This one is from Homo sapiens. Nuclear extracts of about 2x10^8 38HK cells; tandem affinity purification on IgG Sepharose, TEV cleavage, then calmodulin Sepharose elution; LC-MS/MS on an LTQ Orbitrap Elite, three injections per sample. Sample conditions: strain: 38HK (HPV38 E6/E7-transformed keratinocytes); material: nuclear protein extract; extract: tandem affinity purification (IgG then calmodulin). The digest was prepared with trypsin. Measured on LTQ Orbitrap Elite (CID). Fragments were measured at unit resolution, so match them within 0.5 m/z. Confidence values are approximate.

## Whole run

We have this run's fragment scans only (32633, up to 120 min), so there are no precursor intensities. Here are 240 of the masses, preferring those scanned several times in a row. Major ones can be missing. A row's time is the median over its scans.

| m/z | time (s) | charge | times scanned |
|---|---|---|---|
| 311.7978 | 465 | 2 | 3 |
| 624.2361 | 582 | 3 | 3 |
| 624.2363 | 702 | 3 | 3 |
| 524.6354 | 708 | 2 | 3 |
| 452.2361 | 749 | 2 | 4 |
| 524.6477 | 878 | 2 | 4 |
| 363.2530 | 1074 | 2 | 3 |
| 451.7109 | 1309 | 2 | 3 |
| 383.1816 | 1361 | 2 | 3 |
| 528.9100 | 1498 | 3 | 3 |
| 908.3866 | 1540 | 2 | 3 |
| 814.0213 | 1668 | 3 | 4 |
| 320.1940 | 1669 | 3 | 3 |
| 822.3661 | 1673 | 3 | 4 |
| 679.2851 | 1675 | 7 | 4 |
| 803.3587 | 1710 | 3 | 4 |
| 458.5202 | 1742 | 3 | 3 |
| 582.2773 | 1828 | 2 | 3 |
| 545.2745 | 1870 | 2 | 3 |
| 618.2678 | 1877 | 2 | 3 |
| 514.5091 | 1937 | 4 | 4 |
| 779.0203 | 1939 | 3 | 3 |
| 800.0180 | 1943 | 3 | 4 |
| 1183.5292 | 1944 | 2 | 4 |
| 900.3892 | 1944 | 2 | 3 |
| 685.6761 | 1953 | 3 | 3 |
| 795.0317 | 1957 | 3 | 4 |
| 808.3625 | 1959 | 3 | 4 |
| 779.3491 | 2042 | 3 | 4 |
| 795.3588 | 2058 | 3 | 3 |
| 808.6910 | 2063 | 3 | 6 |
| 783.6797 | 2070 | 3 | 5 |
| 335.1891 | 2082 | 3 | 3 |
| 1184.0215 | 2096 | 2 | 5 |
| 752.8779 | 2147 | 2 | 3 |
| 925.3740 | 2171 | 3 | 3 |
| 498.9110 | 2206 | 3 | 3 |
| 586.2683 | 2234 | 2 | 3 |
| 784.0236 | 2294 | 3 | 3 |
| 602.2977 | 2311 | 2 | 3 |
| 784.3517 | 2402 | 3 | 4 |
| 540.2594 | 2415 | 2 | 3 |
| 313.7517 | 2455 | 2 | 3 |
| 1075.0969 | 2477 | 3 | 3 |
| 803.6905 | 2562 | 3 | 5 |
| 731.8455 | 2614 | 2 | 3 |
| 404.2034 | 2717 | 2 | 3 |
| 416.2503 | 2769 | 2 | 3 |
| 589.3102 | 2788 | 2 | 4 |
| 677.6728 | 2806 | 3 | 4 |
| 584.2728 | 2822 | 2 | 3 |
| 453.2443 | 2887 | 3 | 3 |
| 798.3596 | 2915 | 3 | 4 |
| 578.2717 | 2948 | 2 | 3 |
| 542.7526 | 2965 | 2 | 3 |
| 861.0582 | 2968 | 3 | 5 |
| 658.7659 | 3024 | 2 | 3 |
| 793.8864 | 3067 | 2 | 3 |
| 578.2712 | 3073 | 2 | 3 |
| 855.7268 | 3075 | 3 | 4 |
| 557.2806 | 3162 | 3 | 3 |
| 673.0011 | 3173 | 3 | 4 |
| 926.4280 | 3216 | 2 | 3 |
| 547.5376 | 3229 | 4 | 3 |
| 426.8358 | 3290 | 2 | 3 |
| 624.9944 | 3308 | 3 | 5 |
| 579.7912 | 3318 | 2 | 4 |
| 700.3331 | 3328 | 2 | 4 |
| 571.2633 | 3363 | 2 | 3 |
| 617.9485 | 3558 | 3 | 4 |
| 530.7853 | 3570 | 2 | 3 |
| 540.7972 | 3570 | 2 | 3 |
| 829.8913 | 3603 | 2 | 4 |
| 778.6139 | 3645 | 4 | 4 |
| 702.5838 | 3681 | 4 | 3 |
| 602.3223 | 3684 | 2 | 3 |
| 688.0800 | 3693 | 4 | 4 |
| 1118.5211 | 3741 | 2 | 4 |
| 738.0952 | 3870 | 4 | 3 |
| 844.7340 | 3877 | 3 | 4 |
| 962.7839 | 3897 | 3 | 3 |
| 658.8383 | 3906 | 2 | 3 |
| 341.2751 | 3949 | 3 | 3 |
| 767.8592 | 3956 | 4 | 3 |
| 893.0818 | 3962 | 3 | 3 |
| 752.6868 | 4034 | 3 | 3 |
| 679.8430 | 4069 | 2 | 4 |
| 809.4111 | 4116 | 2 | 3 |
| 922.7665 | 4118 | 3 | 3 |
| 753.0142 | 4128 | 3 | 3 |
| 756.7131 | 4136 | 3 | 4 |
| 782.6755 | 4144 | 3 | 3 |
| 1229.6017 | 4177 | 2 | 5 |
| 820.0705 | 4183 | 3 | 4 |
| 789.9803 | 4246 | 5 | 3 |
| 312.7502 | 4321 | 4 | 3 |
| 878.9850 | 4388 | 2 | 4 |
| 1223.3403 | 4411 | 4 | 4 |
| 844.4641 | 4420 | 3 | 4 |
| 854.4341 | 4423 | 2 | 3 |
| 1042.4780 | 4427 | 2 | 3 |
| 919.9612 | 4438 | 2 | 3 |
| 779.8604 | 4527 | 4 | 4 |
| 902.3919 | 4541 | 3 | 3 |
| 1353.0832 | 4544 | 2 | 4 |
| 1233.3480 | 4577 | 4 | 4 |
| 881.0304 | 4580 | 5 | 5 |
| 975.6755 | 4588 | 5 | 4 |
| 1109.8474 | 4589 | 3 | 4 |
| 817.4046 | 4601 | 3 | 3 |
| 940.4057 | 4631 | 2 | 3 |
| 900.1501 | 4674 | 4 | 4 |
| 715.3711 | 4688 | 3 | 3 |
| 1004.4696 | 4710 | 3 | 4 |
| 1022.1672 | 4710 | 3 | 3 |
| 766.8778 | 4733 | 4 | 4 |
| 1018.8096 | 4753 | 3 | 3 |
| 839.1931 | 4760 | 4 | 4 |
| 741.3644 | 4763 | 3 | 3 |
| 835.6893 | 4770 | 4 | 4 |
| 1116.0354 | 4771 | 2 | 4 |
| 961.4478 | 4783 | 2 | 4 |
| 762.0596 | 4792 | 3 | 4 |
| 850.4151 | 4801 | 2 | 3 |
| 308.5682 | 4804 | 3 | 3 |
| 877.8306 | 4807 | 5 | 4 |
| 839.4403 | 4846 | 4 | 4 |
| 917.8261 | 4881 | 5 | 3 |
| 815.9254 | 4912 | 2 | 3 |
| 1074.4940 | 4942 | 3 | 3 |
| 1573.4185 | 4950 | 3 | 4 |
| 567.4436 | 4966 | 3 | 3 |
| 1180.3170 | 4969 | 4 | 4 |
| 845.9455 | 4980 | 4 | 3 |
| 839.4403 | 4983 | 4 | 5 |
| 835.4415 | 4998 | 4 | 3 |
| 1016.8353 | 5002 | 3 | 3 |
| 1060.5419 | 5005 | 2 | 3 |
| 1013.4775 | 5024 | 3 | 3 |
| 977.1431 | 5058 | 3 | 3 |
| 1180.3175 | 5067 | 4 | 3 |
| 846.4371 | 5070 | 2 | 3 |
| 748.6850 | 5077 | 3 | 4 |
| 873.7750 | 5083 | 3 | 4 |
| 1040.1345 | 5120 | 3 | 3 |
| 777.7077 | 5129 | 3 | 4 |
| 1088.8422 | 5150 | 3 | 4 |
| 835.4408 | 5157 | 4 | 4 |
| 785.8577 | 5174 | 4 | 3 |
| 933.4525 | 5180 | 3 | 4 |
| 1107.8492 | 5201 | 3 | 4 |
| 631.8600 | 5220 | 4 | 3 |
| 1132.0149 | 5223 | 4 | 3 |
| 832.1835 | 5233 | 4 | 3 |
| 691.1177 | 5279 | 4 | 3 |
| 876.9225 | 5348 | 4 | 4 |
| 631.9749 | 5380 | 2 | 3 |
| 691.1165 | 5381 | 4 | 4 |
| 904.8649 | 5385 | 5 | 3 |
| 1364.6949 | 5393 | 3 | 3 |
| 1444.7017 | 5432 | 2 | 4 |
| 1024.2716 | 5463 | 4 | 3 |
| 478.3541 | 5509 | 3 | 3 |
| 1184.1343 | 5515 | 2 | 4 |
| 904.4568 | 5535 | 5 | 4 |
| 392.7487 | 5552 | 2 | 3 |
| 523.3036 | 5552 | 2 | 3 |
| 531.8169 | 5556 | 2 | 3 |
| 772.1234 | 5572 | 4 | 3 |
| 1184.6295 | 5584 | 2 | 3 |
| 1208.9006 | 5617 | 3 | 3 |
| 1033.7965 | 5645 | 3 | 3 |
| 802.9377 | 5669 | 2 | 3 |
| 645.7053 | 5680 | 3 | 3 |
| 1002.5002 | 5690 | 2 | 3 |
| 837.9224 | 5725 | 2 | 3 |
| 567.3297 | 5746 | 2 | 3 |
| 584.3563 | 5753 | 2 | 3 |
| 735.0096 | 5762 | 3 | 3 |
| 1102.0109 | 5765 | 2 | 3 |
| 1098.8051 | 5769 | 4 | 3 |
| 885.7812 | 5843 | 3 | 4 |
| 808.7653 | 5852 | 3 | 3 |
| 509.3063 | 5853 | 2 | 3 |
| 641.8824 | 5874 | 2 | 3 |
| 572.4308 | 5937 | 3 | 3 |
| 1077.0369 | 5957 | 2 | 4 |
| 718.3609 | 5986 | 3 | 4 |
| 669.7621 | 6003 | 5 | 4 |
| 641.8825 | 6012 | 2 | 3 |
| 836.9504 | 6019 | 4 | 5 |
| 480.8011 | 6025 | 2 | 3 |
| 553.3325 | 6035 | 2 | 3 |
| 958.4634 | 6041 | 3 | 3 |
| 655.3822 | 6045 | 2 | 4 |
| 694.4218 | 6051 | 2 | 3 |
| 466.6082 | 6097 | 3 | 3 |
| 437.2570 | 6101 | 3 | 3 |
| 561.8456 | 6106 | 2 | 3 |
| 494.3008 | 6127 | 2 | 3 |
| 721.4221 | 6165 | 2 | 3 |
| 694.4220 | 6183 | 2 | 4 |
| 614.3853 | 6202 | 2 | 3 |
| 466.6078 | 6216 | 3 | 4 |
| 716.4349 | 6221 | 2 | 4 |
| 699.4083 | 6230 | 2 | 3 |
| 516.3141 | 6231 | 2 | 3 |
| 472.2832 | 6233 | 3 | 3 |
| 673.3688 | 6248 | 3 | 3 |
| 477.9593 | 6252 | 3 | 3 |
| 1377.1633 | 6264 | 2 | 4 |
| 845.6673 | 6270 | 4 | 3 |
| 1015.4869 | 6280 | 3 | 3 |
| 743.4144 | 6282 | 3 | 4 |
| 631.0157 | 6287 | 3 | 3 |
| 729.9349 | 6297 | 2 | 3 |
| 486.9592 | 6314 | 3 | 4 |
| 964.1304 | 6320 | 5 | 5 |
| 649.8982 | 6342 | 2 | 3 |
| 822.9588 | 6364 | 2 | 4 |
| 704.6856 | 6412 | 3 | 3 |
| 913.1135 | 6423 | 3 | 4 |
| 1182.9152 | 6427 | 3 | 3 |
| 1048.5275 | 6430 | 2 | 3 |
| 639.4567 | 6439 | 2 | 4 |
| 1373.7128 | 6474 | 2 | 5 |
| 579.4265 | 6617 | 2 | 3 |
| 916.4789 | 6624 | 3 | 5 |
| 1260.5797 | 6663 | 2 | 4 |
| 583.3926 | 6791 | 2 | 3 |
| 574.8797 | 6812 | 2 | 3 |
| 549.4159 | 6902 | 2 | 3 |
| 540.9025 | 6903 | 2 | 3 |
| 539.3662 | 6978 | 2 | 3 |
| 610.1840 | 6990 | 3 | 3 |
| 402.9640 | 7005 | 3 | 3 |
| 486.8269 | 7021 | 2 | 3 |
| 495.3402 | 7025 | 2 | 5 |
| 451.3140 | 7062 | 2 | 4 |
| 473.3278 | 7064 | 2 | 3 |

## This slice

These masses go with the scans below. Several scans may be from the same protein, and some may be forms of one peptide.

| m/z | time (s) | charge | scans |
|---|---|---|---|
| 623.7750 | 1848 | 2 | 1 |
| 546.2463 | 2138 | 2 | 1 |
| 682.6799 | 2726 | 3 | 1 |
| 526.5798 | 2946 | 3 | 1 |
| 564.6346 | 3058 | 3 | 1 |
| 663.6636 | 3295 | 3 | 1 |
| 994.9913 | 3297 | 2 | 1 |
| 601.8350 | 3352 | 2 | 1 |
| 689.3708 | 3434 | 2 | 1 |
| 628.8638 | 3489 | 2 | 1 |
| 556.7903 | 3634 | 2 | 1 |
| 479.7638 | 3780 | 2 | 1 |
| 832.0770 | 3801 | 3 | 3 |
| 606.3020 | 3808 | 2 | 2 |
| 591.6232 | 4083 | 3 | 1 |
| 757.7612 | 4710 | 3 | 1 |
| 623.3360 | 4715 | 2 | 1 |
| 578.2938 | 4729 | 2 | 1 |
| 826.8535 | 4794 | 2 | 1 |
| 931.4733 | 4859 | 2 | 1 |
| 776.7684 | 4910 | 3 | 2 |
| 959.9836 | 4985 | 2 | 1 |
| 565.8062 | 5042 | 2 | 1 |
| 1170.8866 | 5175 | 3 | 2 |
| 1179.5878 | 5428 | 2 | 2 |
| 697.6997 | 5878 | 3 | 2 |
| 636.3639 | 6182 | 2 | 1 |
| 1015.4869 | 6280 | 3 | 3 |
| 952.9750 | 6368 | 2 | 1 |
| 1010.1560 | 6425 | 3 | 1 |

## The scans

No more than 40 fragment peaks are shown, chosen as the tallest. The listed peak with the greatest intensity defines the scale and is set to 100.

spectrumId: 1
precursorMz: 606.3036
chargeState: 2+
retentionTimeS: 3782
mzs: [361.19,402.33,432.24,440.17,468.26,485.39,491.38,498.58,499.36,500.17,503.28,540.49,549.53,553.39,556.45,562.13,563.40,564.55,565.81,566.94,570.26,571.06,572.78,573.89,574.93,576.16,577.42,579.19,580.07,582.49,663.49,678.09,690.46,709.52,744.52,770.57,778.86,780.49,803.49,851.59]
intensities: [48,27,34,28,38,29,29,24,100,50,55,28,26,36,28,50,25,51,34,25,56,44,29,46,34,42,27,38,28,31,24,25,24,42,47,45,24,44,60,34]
Plausible peptides: {"[Gln->pyro-Glu]-QENIQLAADAR": "90%"}
Peaks accounted for: y(3) at 361.19, y(4) at 432.24, y(5) at 503.28, y(7) at 744.52, b(4) at 468.26, b(7) at 780.49, y(5)-H2O at 485.39

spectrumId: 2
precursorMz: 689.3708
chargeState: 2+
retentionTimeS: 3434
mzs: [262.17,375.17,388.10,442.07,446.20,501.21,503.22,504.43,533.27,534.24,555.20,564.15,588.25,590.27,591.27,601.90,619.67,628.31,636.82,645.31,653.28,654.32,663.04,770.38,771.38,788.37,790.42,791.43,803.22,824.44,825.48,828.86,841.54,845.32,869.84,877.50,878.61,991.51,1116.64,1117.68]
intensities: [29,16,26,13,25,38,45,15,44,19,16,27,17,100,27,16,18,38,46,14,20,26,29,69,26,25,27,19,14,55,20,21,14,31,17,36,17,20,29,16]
Plausible peptides: {"[Carbamidomethyl]-TSAALSTVGSAISR": "75%"}
Peaks accounted for: y(2) at 262.17, y(3) at 375.17, y(4) at 446.20, y(5) at 533.27, y(6) at 590.27, y(8) at 790.42, y(9) at 877.50, b(4) at 388.10, b(5) at 501.21, b(6) at 588.25, b(8) at 788.37, b(9) at 845.32, b(12) at 1116.64, b(8)-H2O at 770.38, y(5) 13C at 534.24, y(6) 13C at 591.27, b(8)-H2O 13C at 771.38, y(9) 13C at 878.61, b(12) 13C at 1117.68

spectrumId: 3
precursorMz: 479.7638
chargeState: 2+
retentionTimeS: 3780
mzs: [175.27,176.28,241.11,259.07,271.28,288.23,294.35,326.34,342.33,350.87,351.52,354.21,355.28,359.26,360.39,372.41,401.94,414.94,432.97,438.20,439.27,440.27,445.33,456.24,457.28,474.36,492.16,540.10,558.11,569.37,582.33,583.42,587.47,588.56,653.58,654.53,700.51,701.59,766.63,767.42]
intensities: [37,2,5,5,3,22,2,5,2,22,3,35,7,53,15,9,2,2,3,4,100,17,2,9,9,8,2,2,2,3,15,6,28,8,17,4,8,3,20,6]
Plausible peptides: {"EELIDAIR": "80%", "EEIIDAIR": "15%"}
The I/L forms fit the peaks equally well.
Peaks accounted for, assuming the first: y(1) at 175.27, y(2) at 288.23, y(3) at 359.26, y(4) at 474.36, y(5) at 587.47, y(6) at 700.51, y(6)++ at 350.87, b(2) at 259.07, b(3) at 372.41, y(2)-NH3 at 271.28, y(4)-H2O at 456.24, y(5)-H2O at 569.37, b(2)-H2O at 241.11, b(3)-H2O at 354.21, b(5)-H2O at 582.33, b(6)-H2O at 653.58, b(7)-H2O at 766.63, b(3)-H2O 13C at 355.28, y(3) 13C at 360.39, b(5)-H2O 13C at 583.42, y(5) 13C at 588.56, b(6)-H2O 13C at 654.53, y(6) 13C at 701.59

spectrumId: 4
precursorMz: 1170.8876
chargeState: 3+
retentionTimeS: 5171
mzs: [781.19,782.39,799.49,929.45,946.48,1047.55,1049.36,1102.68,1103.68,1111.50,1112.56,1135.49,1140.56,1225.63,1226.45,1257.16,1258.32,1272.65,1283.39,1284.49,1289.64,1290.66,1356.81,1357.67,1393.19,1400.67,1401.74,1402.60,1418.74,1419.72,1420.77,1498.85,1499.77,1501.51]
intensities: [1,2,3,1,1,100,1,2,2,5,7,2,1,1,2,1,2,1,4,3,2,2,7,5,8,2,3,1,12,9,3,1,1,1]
Plausible peptides: {"EENIELAFDDLEPPTDDSVAAVDQASHQSLVR": "60%"}
Peaks accounted for: y(21)++ at 1111.50, y(24)++ at 1283.39, y(25)++ at 1356.81, b(7) at 799.49, b(11) at 1289.64, b(12) at 1418.74, b(12)-NH3 at 1401.74, b(11) 13C at 1290.66, b(12)-NH3 13C at 1402.60, b(12) 13C at 1419.72

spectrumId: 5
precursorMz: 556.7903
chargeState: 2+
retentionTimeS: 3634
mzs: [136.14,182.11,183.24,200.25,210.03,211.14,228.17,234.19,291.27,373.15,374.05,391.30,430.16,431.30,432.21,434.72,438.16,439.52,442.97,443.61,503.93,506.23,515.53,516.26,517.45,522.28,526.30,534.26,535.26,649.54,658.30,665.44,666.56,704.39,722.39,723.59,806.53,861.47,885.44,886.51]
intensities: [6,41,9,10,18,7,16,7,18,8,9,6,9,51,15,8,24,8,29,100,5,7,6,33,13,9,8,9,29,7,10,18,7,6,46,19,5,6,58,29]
Plausible peptides: {"QVYGLNFGSK": "99%"}
Peaks accounted for: y(2) at 234.19, y(3) at 291.27, y(4) at 438.16, y(6) at 665.44, y(7) at 722.39, y(8) at 885.44, y(8)++ at 443.61, b(2) at 228.17, b(3) at 391.30, y(5)-H2O at 534.26, y(5)-NH3 at 535.26, y(7)-H2O at 704.39, b(2)-H2O at 210.03, b(3)-H2O at 373.15, b(3)-NH3 at 374.05, b(4)-H2O at 430.16, b(4)-NH3 at 431.30, b(6)-NH3 at 658.30, b(8)-H2O at 861.47, a(2) at 200.25, immonium Y at 136.14, b(4)-NH3 13C at 432.21, y(6) 13C at 666.56, y(7) 13C at 723.59, y(8) 13C at 886.51

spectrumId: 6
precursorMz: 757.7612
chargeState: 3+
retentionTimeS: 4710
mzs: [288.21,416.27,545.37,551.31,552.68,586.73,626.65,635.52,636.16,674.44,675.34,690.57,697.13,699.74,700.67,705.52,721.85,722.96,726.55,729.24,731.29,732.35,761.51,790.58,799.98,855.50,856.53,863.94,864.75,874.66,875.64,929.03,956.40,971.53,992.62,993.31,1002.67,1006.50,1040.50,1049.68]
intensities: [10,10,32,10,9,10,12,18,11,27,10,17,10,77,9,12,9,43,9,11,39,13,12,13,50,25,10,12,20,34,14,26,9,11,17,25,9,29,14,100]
Plausible peptides: {"LFTTVRPLIEVQLSEEQIR": "99%"}
Peaks accounted for: y(2) at 288.21, y(3) at 416.27, y(4) at 545.37, y(5) at 674.44, y(6) at 761.51, y(7) at 874.66, y(8) at 1002.67, y(9)++ at 551.31, y(12)++ at 729.24, y(17)++ at 1006.50, b(11)++ at 635.52, b(12)++ at 699.74, b(17)++ at 992.62, b(11)-H2O++ at 626.65, b(14)-H2O++ at 790.58, a(6) or b(12)-H2O++ at 690.57, y(5) 13C at 675.34, y(7) 13C at 875.64

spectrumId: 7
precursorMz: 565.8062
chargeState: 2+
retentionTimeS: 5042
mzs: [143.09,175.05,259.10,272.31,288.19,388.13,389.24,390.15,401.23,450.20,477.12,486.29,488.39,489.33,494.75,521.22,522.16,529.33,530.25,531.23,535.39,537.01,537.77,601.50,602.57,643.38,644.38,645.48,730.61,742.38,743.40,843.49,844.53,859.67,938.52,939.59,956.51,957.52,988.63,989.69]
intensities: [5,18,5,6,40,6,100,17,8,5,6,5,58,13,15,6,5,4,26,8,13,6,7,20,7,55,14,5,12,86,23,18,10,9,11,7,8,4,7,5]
Plausible peptides: {"[Carbamyl]-VEEEIVTLR": "90%"}
Peaks accounted for: y(1) at 175.05, y(2) at 288.19, y(3) at 389.24, y(4) at 488.39, y(5) at 601.50, y(6) at 730.61, y(7) at 859.67, y(8) at 988.63, y(8)++ at 494.75, b(1) at 143.09, b(2) at 272.31, b(3) at 401.23, b(4) at 530.25, b(5) at 643.38, b(6) at 742.38, b(7) at 843.49, b(8) at 956.51, b(8)-H2O at 938.52, y(3) 13C at 390.15, y(4) 13C at 489.33, b(4) 13C at 531.23, y(5) 13C at 602.57, b(5) 13C at 644.38, b(6) 13C at 743.40, b(7) 13C at 844.53, b(8)-H2O 13C at 939.59, b(8) 13C at 957.52, y(8) 13C at 989.69

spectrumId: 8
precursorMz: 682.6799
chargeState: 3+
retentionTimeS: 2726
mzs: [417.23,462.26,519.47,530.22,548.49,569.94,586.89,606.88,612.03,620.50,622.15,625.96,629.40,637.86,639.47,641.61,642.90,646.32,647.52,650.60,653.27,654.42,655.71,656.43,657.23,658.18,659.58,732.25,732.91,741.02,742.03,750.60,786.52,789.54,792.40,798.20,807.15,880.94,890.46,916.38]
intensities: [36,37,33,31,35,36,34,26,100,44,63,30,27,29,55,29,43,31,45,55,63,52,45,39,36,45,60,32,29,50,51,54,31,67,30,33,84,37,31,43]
Plausible peptides: {"QSAFLQEHNTTLQTQTAK": "90%"}
Peaks accounted for: y(5) at 548.49, y(7) at 789.54, y(8) at 890.46, y(11)++ at 622.15, y(13)++ at 750.60, y(14)++ at 807.15, y(15)++ at 880.94, y(16)++ at 916.38, b(11)++ at 629.40

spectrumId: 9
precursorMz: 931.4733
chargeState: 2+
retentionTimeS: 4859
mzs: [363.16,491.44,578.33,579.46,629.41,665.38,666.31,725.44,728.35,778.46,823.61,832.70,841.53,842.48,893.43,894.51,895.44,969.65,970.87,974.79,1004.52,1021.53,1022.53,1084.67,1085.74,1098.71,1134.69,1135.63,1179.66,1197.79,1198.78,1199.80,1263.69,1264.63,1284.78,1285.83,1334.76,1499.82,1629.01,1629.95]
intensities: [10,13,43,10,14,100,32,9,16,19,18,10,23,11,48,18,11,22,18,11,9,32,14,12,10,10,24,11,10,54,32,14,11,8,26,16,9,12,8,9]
Plausible peptides: {"VVSLEAELQDISSQESK": "99%"}
Peaks accounted for: y(3) at 363.16, y(4) at 491.44, y(5) at 578.33, y(6) at 665.38, y(7) at 778.46, y(8) at 893.43, y(9) at 1021.53, y(10) at 1134.69, y(11) at 1263.69, y(12) at 1334.76, y(15)++ at 832.70, b(7) at 728.35, b(8) at 841.53, b(9) at 969.65, b(10) at 1084.67, b(11) at 1197.79, b(12) at 1284.78, b(14) at 1499.82, b(15) at 1629.01, y(9)-NH3 at 1004.52, b(11)-H2O at 1179.66, b(8)-H2O or y(15)-H2O++ at 823.61, y(5) 13C at 579.46, y(6) 13C at 666.31, b(8) 13C at 842.48, y(8) 13C at 894.51, y(9) 13C at 1022.53, b(10) 13C at 1085.74, y(10) 13C at 1135.63, b(11) 13C at 1198.78, y(11) 13C at 1264.63, b(12) 13C at 1285.83, b(15) 13C at 1629.95

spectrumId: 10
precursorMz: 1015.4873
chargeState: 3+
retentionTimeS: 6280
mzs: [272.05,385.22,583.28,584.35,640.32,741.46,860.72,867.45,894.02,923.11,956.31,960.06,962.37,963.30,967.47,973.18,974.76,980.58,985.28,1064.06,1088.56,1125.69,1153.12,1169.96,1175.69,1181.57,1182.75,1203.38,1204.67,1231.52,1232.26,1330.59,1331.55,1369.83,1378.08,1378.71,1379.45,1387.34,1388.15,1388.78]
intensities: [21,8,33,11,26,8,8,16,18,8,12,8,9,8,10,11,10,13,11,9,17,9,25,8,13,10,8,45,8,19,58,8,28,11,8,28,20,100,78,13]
Plausible peptides: {"EDANVFASAM[Oxidation]MHALEVLNSQETGPTLPR": "50%", "EDANVFASAMM[Oxidation]HALEVLNSQETGPTLPR": "40%"}
The fragments leave the site open.
Peaks accounted for, assuming the first: y(2) at 272.05, y(3) at 385.22, y(5) at 583.28, y(6) at 640.32, y(7) at 741.46, b(18)++ at 980.58, b(22)++ at 1203.38, b(23)++ at 1231.52, b(25)++ at 1330.59, b(26)++ at 1387.34, y(11)-H2O at 1181.57, b(26)-H2O++ at 1378.08, y(5) 13C at 584.35, y(11)-H2O 13C at 1182.75

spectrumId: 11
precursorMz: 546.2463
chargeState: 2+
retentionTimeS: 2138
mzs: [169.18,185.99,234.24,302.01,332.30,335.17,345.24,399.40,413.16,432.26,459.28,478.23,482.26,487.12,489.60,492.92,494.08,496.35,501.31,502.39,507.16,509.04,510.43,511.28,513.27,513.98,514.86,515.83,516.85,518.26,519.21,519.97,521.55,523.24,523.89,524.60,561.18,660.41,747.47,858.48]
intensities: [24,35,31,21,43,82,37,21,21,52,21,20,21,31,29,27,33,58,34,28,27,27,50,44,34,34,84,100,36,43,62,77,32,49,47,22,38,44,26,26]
Plausible peptides: {"[Carbamyl]-GEDSEPVTSK": "90%"}
Peaks accounted for: y(2) at 234.24, y(3) at 335.17, y(6) at 660.41, y(7) at 747.47, y(9)++ at 496.35, b(3) at 345.24, b(4) at 432.26, b(5) at 561.18, b(8) at 858.48

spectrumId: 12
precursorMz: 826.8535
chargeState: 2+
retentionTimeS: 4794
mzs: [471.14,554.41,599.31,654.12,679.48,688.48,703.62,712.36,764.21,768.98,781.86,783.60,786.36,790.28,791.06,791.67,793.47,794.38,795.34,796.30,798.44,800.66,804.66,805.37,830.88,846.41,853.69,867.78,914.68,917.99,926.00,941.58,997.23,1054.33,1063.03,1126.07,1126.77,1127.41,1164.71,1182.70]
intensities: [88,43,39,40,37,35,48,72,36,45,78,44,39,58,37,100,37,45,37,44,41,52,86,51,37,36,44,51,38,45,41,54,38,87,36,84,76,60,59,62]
Plausible peptides: {"[Gln->pyro-Glu]-QMEVQLEEEYEDK": "90%"}
Peaks accounted for: y(4) at 554.41, y(7) at 941.58, y(8) at 1054.33, y(9) at 1182.70, b(4) at 471.14, b(5) at 599.31, b(6) at 712.36

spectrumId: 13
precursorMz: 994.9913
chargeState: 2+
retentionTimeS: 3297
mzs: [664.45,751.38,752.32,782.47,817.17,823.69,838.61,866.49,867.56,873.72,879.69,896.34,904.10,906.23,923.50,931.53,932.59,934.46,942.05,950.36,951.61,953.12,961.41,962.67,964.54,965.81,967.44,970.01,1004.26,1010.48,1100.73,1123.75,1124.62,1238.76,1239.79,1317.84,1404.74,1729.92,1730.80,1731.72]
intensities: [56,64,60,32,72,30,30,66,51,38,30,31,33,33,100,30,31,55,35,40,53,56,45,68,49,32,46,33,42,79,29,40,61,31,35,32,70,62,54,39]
Plausible peptides: {"GSVILDSGHLSTASSSDDLK": "99%"}
Peaks accounted for: y(6) at 664.45, y(7) at 751.38, y(9) at 923.50, y(10) at 1010.48, y(11) at 1123.75, y(13) at 1317.84, y(14) at 1404.74, y(16)++ at 817.17, y(17)++ at 873.72, b(9) at 866.49, b(13) at 1238.76, b(18) at 1729.92, a(9) at 838.61, b(18) 13C at 1730.80

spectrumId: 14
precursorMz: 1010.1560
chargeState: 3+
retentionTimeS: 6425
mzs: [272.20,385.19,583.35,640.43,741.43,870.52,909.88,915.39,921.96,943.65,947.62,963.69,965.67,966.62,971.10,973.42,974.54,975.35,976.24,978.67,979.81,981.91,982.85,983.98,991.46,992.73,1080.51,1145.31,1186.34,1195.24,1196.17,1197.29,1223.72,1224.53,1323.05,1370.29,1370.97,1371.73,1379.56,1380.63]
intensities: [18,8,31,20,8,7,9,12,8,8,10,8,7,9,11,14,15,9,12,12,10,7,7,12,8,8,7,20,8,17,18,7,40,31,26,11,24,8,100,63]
Plausible peptides: {"EDANVFASAMMHALEVLNSQETGPTLPR": "90%"}
Peaks accounted for: y(2) at 272.20, y(3) at 385.19, y(5) at 583.35, y(6) at 640.43, y(7) at 741.43, y(8) at 870.52, b(17)++ at 915.39, b(22)++ at 1195.24, b(23)++ at 1223.72, b(25)++ at 1323.05, b(26)++ at 1379.56, b(18)-H2O++ at 963.69, b(22)-H2O++ at 1186.34, b(26)-H2O++ at 1370.29

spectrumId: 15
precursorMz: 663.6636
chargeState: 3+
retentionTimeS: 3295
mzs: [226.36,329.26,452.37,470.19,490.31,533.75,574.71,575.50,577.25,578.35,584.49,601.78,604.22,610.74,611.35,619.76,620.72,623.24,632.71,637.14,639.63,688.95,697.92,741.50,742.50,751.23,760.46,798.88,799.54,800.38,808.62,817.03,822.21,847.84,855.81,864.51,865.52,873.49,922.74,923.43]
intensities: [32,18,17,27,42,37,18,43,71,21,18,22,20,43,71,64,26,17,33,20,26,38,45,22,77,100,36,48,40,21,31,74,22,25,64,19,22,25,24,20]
The same neutral mass as scan 13, at another charge and at about the same time. Recurring here: scan 13's y(7), y(9), y(16)++ and y(17)++.
Plausible peptides: {"GSVILDSGHLSTASSSDDLK": "99%"}
Peaks accounted for: y(5) at 577.25, y(7) at 751.23, y(8) at 822.21, y(9) at 923.43, y(15)++ at 760.46, y(16)++ at 817.03, y(17)++ at 873.49, y(18)++ at 922.74, b(5) at 470.19, b(11)++ at 533.75, b(12)++ at 584.49, b(13)++ at 619.76, b(18)++ at 865.52, y(17)-H2O++ at 864.51, b(5)-H2O at 452.37, b(16)-H2O++ at 741.50, a(4) at 329.26, y(4) or b(10)++ at 490.31, y(5) 13C at 578.35

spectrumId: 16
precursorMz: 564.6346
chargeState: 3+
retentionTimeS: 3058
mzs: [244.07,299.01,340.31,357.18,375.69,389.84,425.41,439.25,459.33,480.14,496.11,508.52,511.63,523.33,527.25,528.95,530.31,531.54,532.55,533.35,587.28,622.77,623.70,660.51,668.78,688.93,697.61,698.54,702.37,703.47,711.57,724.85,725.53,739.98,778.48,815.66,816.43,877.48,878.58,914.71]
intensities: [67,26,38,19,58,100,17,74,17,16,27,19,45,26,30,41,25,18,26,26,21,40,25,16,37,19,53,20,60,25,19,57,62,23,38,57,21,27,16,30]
Plausible peptides: {"[Carbamidomethyl]-IQDHQVVINC[Carbamidomethyl]AIPK": "55%", "IQDH[Carbamidomethyl]QVVINC[Carbamidomethyl]AIPK": "15%"}
The fragments leave the site open.
Peaks accounted for, assuming the first: y(2) at 244.07, y(3) at 357.18, y(6) at 702.37, y(7) at 815.66, y(8) at 914.71, y(12)++ at 697.61, b(2) at 299.01, b(5)++ at 340.31, b(6) at 778.48, b(6)++ at 389.84, b(7) at 877.48, b(7)++ at 439.25, b(8)++ at 496.11, b(11)++ at 668.78, b(12)++ at 724.85, a(4) at 523.33, y(6) 13C at 703.47, b(7) 13C at 878.58

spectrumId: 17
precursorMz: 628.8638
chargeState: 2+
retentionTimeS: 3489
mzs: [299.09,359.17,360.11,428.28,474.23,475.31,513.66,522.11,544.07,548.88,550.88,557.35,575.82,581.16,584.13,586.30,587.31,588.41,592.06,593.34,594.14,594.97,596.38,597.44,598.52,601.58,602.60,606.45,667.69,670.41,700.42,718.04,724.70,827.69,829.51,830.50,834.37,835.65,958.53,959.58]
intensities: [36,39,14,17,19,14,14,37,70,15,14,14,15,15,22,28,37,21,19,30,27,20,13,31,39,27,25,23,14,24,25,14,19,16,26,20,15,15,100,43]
Plausible peptides: {"[Carbamidomethyl]-LKEELIDAIR": "85%"}
Peaks accounted for: y(3) at 359.17, y(4) at 474.23, y(5) at 587.31, y(6) at 700.42, y(7) at 829.51, y(8) at 958.53, y(9)++ at 544.07, b(2) at 299.09, b(3) at 428.28, b(4) at 557.35, b(5) at 670.41, y(8) 13C at 959.58

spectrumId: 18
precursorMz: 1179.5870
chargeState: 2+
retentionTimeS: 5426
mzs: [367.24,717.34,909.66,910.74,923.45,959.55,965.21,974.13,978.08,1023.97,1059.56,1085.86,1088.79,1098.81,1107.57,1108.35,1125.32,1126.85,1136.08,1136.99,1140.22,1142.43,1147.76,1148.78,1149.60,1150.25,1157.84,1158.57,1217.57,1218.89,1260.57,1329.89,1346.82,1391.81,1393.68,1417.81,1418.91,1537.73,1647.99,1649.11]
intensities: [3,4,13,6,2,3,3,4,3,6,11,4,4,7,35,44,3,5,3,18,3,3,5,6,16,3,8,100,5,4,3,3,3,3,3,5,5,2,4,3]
Plausible peptides: {"[Carbamyl]-TPAVEGLTEAEEEELRAELTK": "85%"}
Peaks accounted for: y(6) at 717.34, y(8) at 959.55, y(9) at 1088.79, y(10) at 1217.57, y(11) at 1346.82, y(12) at 1417.81, y(14) at 1647.99, y(16)++ at 909.66, y(17)++ at 974.13, y(20)++ at 1107.57, b(9)-H2O at 923.45, y(14) 13C at 1649.11

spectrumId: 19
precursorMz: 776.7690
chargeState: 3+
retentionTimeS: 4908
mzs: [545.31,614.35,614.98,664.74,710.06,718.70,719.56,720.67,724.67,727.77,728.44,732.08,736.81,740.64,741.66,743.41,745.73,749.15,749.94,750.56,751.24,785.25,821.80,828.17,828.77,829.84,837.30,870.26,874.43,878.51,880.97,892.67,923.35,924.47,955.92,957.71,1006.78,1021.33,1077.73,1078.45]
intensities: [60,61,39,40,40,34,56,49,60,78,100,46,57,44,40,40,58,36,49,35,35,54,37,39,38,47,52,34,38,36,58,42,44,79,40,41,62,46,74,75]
Plausible peptides: {"[Carbamidomethyl]-LFTTVRPLIEVQLSEEQIR": "30%"}
Peaks accounted for: y(4) at 545.31, y(7) at 874.43, y(16)++ at 955.92, b(10)++ at 614.35, b(14)++ at 828.17, b(15)++ at 892.67, b(17)++ at 1021.33, b(18)++ at 1077.73

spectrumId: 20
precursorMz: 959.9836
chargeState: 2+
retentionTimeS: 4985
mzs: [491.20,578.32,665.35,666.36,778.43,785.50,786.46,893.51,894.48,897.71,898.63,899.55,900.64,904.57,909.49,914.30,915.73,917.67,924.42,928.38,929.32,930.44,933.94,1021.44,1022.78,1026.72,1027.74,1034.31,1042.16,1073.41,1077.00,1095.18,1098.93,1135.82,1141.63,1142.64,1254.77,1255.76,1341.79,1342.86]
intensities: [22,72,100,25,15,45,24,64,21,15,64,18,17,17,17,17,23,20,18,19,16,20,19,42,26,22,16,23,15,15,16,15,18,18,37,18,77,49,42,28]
Plausible peptides: {"[Carbamidomethyl]-VVSLEAELQDISSQESK": "40%"}
Peaks accounted for: y(4) at 491.20, y(5) at 578.32, y(6) at 665.35, y(7) at 778.43, y(8) at 893.51, y(9) at 1021.44, b(7) at 785.50, b(8) at 898.63, b(9) at 1026.72, b(10) at 1141.63, b(11) at 1254.77, b(12) at 1341.79, y(6) 13C at 666.36, b(7) 13C at 786.46, y(8) 13C at 894.48, b(8) 13C at 899.55, b(9) 13C at 1027.74, b(10) 13C at 1142.64, b(11) 13C at 1255.76, b(12) 13C at 1342.86

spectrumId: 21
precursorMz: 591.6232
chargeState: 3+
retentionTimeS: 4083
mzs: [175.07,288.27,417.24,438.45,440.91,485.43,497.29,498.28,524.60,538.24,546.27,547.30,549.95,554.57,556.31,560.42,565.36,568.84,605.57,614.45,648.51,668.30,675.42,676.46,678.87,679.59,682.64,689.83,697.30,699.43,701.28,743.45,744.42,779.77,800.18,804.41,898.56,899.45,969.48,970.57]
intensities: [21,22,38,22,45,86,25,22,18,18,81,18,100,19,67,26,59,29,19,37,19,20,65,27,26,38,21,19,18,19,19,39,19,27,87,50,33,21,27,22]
Plausible peptides: {"TPAVEGLTEAEEEELR": "99%"}
Peaks accounted for: y(1) at 175.07, y(2) at 288.27, y(3) at 417.24, y(4) at 546.27, y(5) at 675.42, y(6) at 804.41, y(7)++ at 438.45, b(7) at 668.30, b(9) at 898.56, b(10) at 969.48, b(10)++ at 485.43, b(11)++ at 549.95, b(12)++ at 614.45, b(13)++ at 678.87, b(14)++ at 743.45, b(15)++ at 800.18, b(9)-H2O++ at 440.91, y(4) 13C at 547.30, y(5) 13C at 676.46, b(9) 13C at 899.45

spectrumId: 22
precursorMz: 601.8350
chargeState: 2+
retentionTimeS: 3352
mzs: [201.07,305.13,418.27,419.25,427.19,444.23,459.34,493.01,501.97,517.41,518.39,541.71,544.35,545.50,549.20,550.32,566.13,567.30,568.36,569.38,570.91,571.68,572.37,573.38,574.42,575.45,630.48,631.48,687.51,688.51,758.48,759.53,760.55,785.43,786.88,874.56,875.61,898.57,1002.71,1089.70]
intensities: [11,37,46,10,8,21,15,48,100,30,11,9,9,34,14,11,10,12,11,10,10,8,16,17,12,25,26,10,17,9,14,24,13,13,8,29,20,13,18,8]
Plausible peptides: {"LSQDEIVLGTK": "99%"}
Peaks accounted for: y(3) at 305.13, y(4) at 418.27, y(5) at 517.41, y(6) at 630.48, y(7) at 759.53, y(8) at 874.56, y(9) at 1002.71, y(9)++ at 501.97, y(10) at 1089.70, y(10)++ at 545.50, b(2) at 201.07, b(4) at 444.23, b(5) at 573.38, b(7) at 785.43, b(8) at 898.57, y(9)-H2O++ at 493.01, b(4)-NH3 at 427.19, y(4) 13C at 419.25, y(5) 13C at 518.39, y(6) 13C at 631.48, y(7) 13C at 760.55, y(8) 13C at 875.61

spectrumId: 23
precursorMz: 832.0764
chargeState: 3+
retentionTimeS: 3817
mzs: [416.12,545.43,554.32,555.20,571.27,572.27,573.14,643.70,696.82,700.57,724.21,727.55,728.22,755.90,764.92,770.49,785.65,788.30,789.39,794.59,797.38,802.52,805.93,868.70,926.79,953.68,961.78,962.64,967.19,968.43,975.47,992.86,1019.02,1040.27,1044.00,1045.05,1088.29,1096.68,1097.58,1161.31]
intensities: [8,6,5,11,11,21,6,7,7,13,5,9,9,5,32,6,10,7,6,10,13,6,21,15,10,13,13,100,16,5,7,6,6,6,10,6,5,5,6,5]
Plausible peptides: {"QNSQLPAQVQN[Deamidated]GPSQEELEIQR": "45%", "QNSQLPAQVQNGPSQ[Deamidated]EELEIQR": "10%", "QN[Deamidated]SQLPAQVQNGPSQEELEIQR": "5%", "Q[Deamidated]NSQLPAQVQNGPSQEELEIQR": "5%"}
The fragments leave the site open.
Peaks accounted for, assuming the first: y(3) at 416.12, y(4) at 545.43, y(13)++ at 764.92, y(17)++ at 962.64, y(18)++ at 1019.02, b(5) at 571.27, b(18)++ at 975.47, b(19)++ at 1040.27, b(20)++ at 1096.68, y(6)-NH3 at 770.49, y(13)-H2O++ at 755.90, y(17)-H2O++ at 953.68, b(5)-NH3 at 554.32

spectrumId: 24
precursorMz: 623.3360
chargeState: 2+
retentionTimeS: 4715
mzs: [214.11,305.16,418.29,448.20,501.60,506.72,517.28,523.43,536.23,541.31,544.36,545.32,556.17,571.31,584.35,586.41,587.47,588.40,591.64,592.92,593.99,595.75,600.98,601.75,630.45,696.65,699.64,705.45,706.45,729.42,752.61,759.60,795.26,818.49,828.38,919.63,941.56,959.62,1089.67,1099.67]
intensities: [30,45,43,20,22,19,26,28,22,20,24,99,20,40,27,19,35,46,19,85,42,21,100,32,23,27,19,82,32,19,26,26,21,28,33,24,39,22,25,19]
Compared with scan 22, the neutral mass is about 43.00 Da heavier. The peaks in common include that scan's y(3), y(4), y(5), y(6), y(7), y(10) and y(10)++. Moved by the same mass: that scan's b(7) to 828.38, b(8) to 941.56.
Plausible peptides: {"[Carbamyl]-LSQDEIVLGTK": "85%"}
Peaks accounted for: y(3) at 305.16, y(4) at 418.29, y(5) at 517.28, y(6) at 630.45, y(7) at 759.60, y(10) at 1089.67, y(10)++ at 545.32, b(6) at 729.42, b(7) at 828.38, b(8) at 941.56, b(10) at 1099.67

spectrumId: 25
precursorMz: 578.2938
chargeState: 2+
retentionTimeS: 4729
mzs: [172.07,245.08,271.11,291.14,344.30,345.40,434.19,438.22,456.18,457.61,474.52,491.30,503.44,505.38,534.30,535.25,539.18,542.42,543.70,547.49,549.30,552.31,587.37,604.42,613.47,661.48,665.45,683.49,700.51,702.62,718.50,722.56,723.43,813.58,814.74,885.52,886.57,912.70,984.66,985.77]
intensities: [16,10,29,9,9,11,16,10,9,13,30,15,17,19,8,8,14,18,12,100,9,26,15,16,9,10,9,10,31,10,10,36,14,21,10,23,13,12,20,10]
Against scan 5, this peptide measures about 43.01 Da heavier. Shared peaks include scan 5's y(3), y(4), y(6), y(7) and y(8). Moved by the same mass: scan 5's b(2) to 271.11, b(3) to 434.19.
Plausible peptides: {"[Carbamyl]-QVYGLNFGSK": "90%"}
Peaks accounted for: y(3) at 291.14, y(4) at 438.22, y(5) at 552.31, y(6) at 665.45, y(7) at 722.56, y(8) at 885.52, y(9) at 984.66, b(1) at 172.07, b(2) at 271.11, b(3) at 434.19, b(4) at 491.30, b(5) at 604.42, b(6) at 718.50, y(5)-H2O at 534.30, y(5)-NH3 at 535.25, b(5)-NH3 at 587.37, b(6)-H2O at 700.51, y(7) 13C at 723.43, y(8) 13C at 886.57, y(9) 13C at 985.77

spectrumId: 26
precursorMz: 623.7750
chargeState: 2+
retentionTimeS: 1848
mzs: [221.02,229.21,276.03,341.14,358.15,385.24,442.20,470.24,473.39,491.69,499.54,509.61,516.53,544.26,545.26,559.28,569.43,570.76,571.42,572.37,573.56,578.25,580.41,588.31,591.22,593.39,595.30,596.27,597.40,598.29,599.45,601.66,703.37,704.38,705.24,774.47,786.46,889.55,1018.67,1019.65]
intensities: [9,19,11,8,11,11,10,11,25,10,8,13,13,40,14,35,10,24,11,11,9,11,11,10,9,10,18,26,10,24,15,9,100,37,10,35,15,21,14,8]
Plausible peptides: {"LDEDASPNEEK": "99%"}
Peaks accounted for: y(2) at 276.03, y(6) at 703.37, y(7) at 774.47, y(8) at 889.55, y(9) at 1018.67, b(2) at 229.21, b(3) at 358.15, b(4) at 473.39, b(5) at 544.26, y(5)-H2O at 598.29, b(5) 13C at 545.26, y(6) 13C at 704.38, y(9) 13C at 1019.65

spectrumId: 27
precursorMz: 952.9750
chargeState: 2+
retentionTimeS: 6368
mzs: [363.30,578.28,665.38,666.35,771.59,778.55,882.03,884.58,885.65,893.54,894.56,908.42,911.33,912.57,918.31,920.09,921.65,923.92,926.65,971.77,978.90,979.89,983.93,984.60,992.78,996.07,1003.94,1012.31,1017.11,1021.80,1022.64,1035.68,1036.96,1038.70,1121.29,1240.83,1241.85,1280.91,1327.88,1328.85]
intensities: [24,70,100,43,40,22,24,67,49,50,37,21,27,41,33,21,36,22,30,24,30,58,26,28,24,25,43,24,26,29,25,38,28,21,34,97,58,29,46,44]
Compared with scan 9, this peptide measures about 43.00 Da heavier. Shared peaks include scan 9's y(3), y(5), y(6), y(7), y(8) and y(9). Shifted by that mass: scan 9's b(7) to 771.59, b(8) to 884.58, b(11) to 1240.83, b(12) to 1327.88.
Plausible peptides: {"[Carbamyl]-VVSLEAELQDISSQESK": "90%"}
Peaks accounted for: y(3) at 363.30, y(5) at 578.28, y(6) at 665.38, y(7) at 778.55, y(8) at 893.54, y(9) at 1021.80, y(16)++ at 882.03, b(7) at 771.59, b(8) at 884.58, b(11) at 1240.83, b(12) at 1327.88, a(9) at 984.60, y(6) 13C at 666.35, b(8) 13C at 885.65, y(8) 13C at 894.56, b(11) 13C at 1241.85, b(12) 13C at 1328.85

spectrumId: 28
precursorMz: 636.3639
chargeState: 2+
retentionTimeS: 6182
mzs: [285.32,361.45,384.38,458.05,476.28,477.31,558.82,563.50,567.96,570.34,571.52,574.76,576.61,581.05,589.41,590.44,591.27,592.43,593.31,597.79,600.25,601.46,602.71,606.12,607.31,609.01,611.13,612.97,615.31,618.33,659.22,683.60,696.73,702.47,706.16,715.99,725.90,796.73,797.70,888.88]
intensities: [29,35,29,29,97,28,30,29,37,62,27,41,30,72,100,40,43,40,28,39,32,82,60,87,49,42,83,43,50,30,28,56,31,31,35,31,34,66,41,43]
Plausible peptides: {"[Carbamyl]-LQVDALIDTIK": "90%"}
Peaks accounted for: y(3) at 361.45, y(4) at 476.28, y(5) at 589.41, y(6) at 702.47, y(8) at 888.88, y(10)++ at 558.82, b(2) at 285.32, b(3) at 384.38, b(5) at 570.34, b(6) at 683.60, b(7) at 796.73, y(4) 13C at 477.31, b(5) 13C at 571.52, y(5) 13C at 590.44, b(7) 13C at 797.70

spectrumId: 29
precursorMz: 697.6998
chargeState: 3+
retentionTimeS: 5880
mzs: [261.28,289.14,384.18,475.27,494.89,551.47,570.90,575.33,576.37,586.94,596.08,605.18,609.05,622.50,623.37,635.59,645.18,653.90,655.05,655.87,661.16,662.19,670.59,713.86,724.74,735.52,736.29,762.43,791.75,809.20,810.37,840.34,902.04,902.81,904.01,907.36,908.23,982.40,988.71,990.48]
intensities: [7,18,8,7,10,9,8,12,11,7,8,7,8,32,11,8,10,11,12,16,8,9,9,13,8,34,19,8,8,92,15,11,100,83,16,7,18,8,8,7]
Plausible peptides: {"[Carbamidomethyl]-AC[Carbamidomethyl]WFILAAIYHLGAAGATK": "85%"}
Peaks accounted for: y(7) at 575.33, y(10) at 988.71, y(10)++ at 494.89, y(11)++ at 551.47, y(12)++ at 586.94, y(16)++ at 809.20, y(17)++ at 902.04, y(18)++ at 982.40, b(2) at 289.14, b(3) at 475.27, b(8) at 990.48, a(2) at 261.28, y(13)++ or b(4) at 622.50, b(5) or y(15)++ at 735.52

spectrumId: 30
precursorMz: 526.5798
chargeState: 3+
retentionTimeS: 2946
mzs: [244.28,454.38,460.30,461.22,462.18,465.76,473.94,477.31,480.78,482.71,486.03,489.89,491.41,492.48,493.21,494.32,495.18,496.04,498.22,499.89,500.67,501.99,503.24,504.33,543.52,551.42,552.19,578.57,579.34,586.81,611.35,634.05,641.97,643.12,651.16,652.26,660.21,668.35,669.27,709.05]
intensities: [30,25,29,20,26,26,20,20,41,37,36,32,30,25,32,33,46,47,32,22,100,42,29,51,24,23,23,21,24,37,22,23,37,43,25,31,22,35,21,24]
Plausible peptides: unknown

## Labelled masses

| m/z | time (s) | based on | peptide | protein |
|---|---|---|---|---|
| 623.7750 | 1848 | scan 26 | LDEDASPNEEK | KLC2 |
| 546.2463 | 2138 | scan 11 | [Carbamyl]-GEDSEPVTSK | ENAH |
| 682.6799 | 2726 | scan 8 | QSAFLQEHNTTLQTQTAK | CCDC88C |
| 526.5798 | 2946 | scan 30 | unknown | - |
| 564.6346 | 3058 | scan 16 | [Carbamidomethyl]-IQDHQVVINC[Carbamidomethyl]AIPK (uncertain) | ENAH, if the peptide is right |
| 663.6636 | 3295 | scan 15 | GSVILDSGHLSTASSSDDLK | MYO18A |
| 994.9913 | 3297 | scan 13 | GSVILDSGHLSTASSSDDLK | MYO18A |
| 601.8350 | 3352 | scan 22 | LSQDEIVLGTK | KLC2 |
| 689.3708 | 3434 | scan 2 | [Carbamidomethyl]-TSAALSTVGSAISR (uncertain) | TPD52L2, if the peptide is right |
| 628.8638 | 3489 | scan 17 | [Carbamidomethyl]-LKEELIDAIR | ENAH |
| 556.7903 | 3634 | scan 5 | QVYGLNFGSK | ENAH |
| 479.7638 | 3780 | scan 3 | EELIDAIR (I or L uncertain) | ENAH (or a close relative) |
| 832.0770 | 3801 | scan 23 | QNSQLPAQVQN[Deamidated]GPSQEELEIQR (only a guess) | ENAH, if the peptide is right |
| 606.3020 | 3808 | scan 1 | [Gln->pyro-Glu]-QENIQLAADAR | CCDC88C |
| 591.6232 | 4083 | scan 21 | TPAVEGLTEAEEEELR | TPD52L2 |
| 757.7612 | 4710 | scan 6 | LFTTVRPLIEVQLSEEQIR | MYO18A |
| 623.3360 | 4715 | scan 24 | [Carbamyl]-LSQDEIVLGTK | KLC2 |
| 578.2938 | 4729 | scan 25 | [Carbamyl]-QVYGLNFGSK | ENAH |
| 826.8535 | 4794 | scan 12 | [Gln->pyro-Glu]-QMEVQLEEEYEDK | MYO18A |
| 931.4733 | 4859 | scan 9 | VVSLEAELQDISSQESK | MYO18A |
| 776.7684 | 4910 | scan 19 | [Carbamidomethyl]-LFTTVRPLIEVQLSEEQIR (only a guess) | MYO18A, if the peptide is right |
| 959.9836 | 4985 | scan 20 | [Carbamidomethyl]-VVSLEAELQDISSQESK (only a guess) | MYO18A, if the peptide is right |
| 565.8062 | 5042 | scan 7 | [Carbamyl]-VEEEIVTLR | TPD52L2 |
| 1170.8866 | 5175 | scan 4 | EENIELAFDDLEPPTDDSVAAVDQASHQSLVR (uncertain) | MYO18A, if the peptide is right |
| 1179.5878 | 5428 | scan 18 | [Carbamyl]-TPAVEGLTEAEEEELRAELTK | TPD52L2 |
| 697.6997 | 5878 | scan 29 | [Carbamidomethyl]-AC[Carbamidomethyl]WFILAAIYHLGAAGATK | MYO18A |
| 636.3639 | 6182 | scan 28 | [Carbamyl]-LQVDALIDTIK | MYO18A |
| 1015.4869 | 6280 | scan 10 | EDANVFASAM[Oxidation]MHALEVLNSQETGPTLPR (site uncertain) | ENAH |
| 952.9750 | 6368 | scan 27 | [Carbamyl]-VVSLEAELQDISSQESK | MYO18A |
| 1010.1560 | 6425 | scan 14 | EDANVFASAMMHALEVLNSQETGPTLPR | ENAH |

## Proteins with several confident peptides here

- Scans 1 and 8: 2 peptides of Protein Daple (CCDC88C, Q9P219). These scans cover residues 296-306 and 1100-1117 of its 2028 residues.
- Scans 3, 5, 10, 11, 14, 17 and 25: 5 peptides of Protein enabled homolog (ENAH, Q8N8S7). These scans cover residues 85-122, 474-483 and 573-582 of its 591 residues. 1 of the peptides could also come from a close relative. Scans 16 and 23 may belong here too.
- Scans 6, 9, 12, 13, 15, 27, 28 and 29: 6 peptides of Unconventional myosin-XVIIIa (MYO18A, Q92614). These scans cover residues 88-107, 661-679, 1027-1037, 1239-1257, 1516-1532 and 1610-1622 of its 2054 residues. Scans 4, 19 and 20 may belong here too.
- Scans 7, 18 and 21: 3 peptides of Tumor protein D54 (TPD52L2, O43399). These scans cover residues 35-64 of its 206 residues. Scan 2 may belong here too.
- Scans 22, 24 and 26: 2 peptides of Kinesin light chain 2 (KLC2, Q9H0B6). These scans cover residues 12-22 and 146-156 of its 622 residues.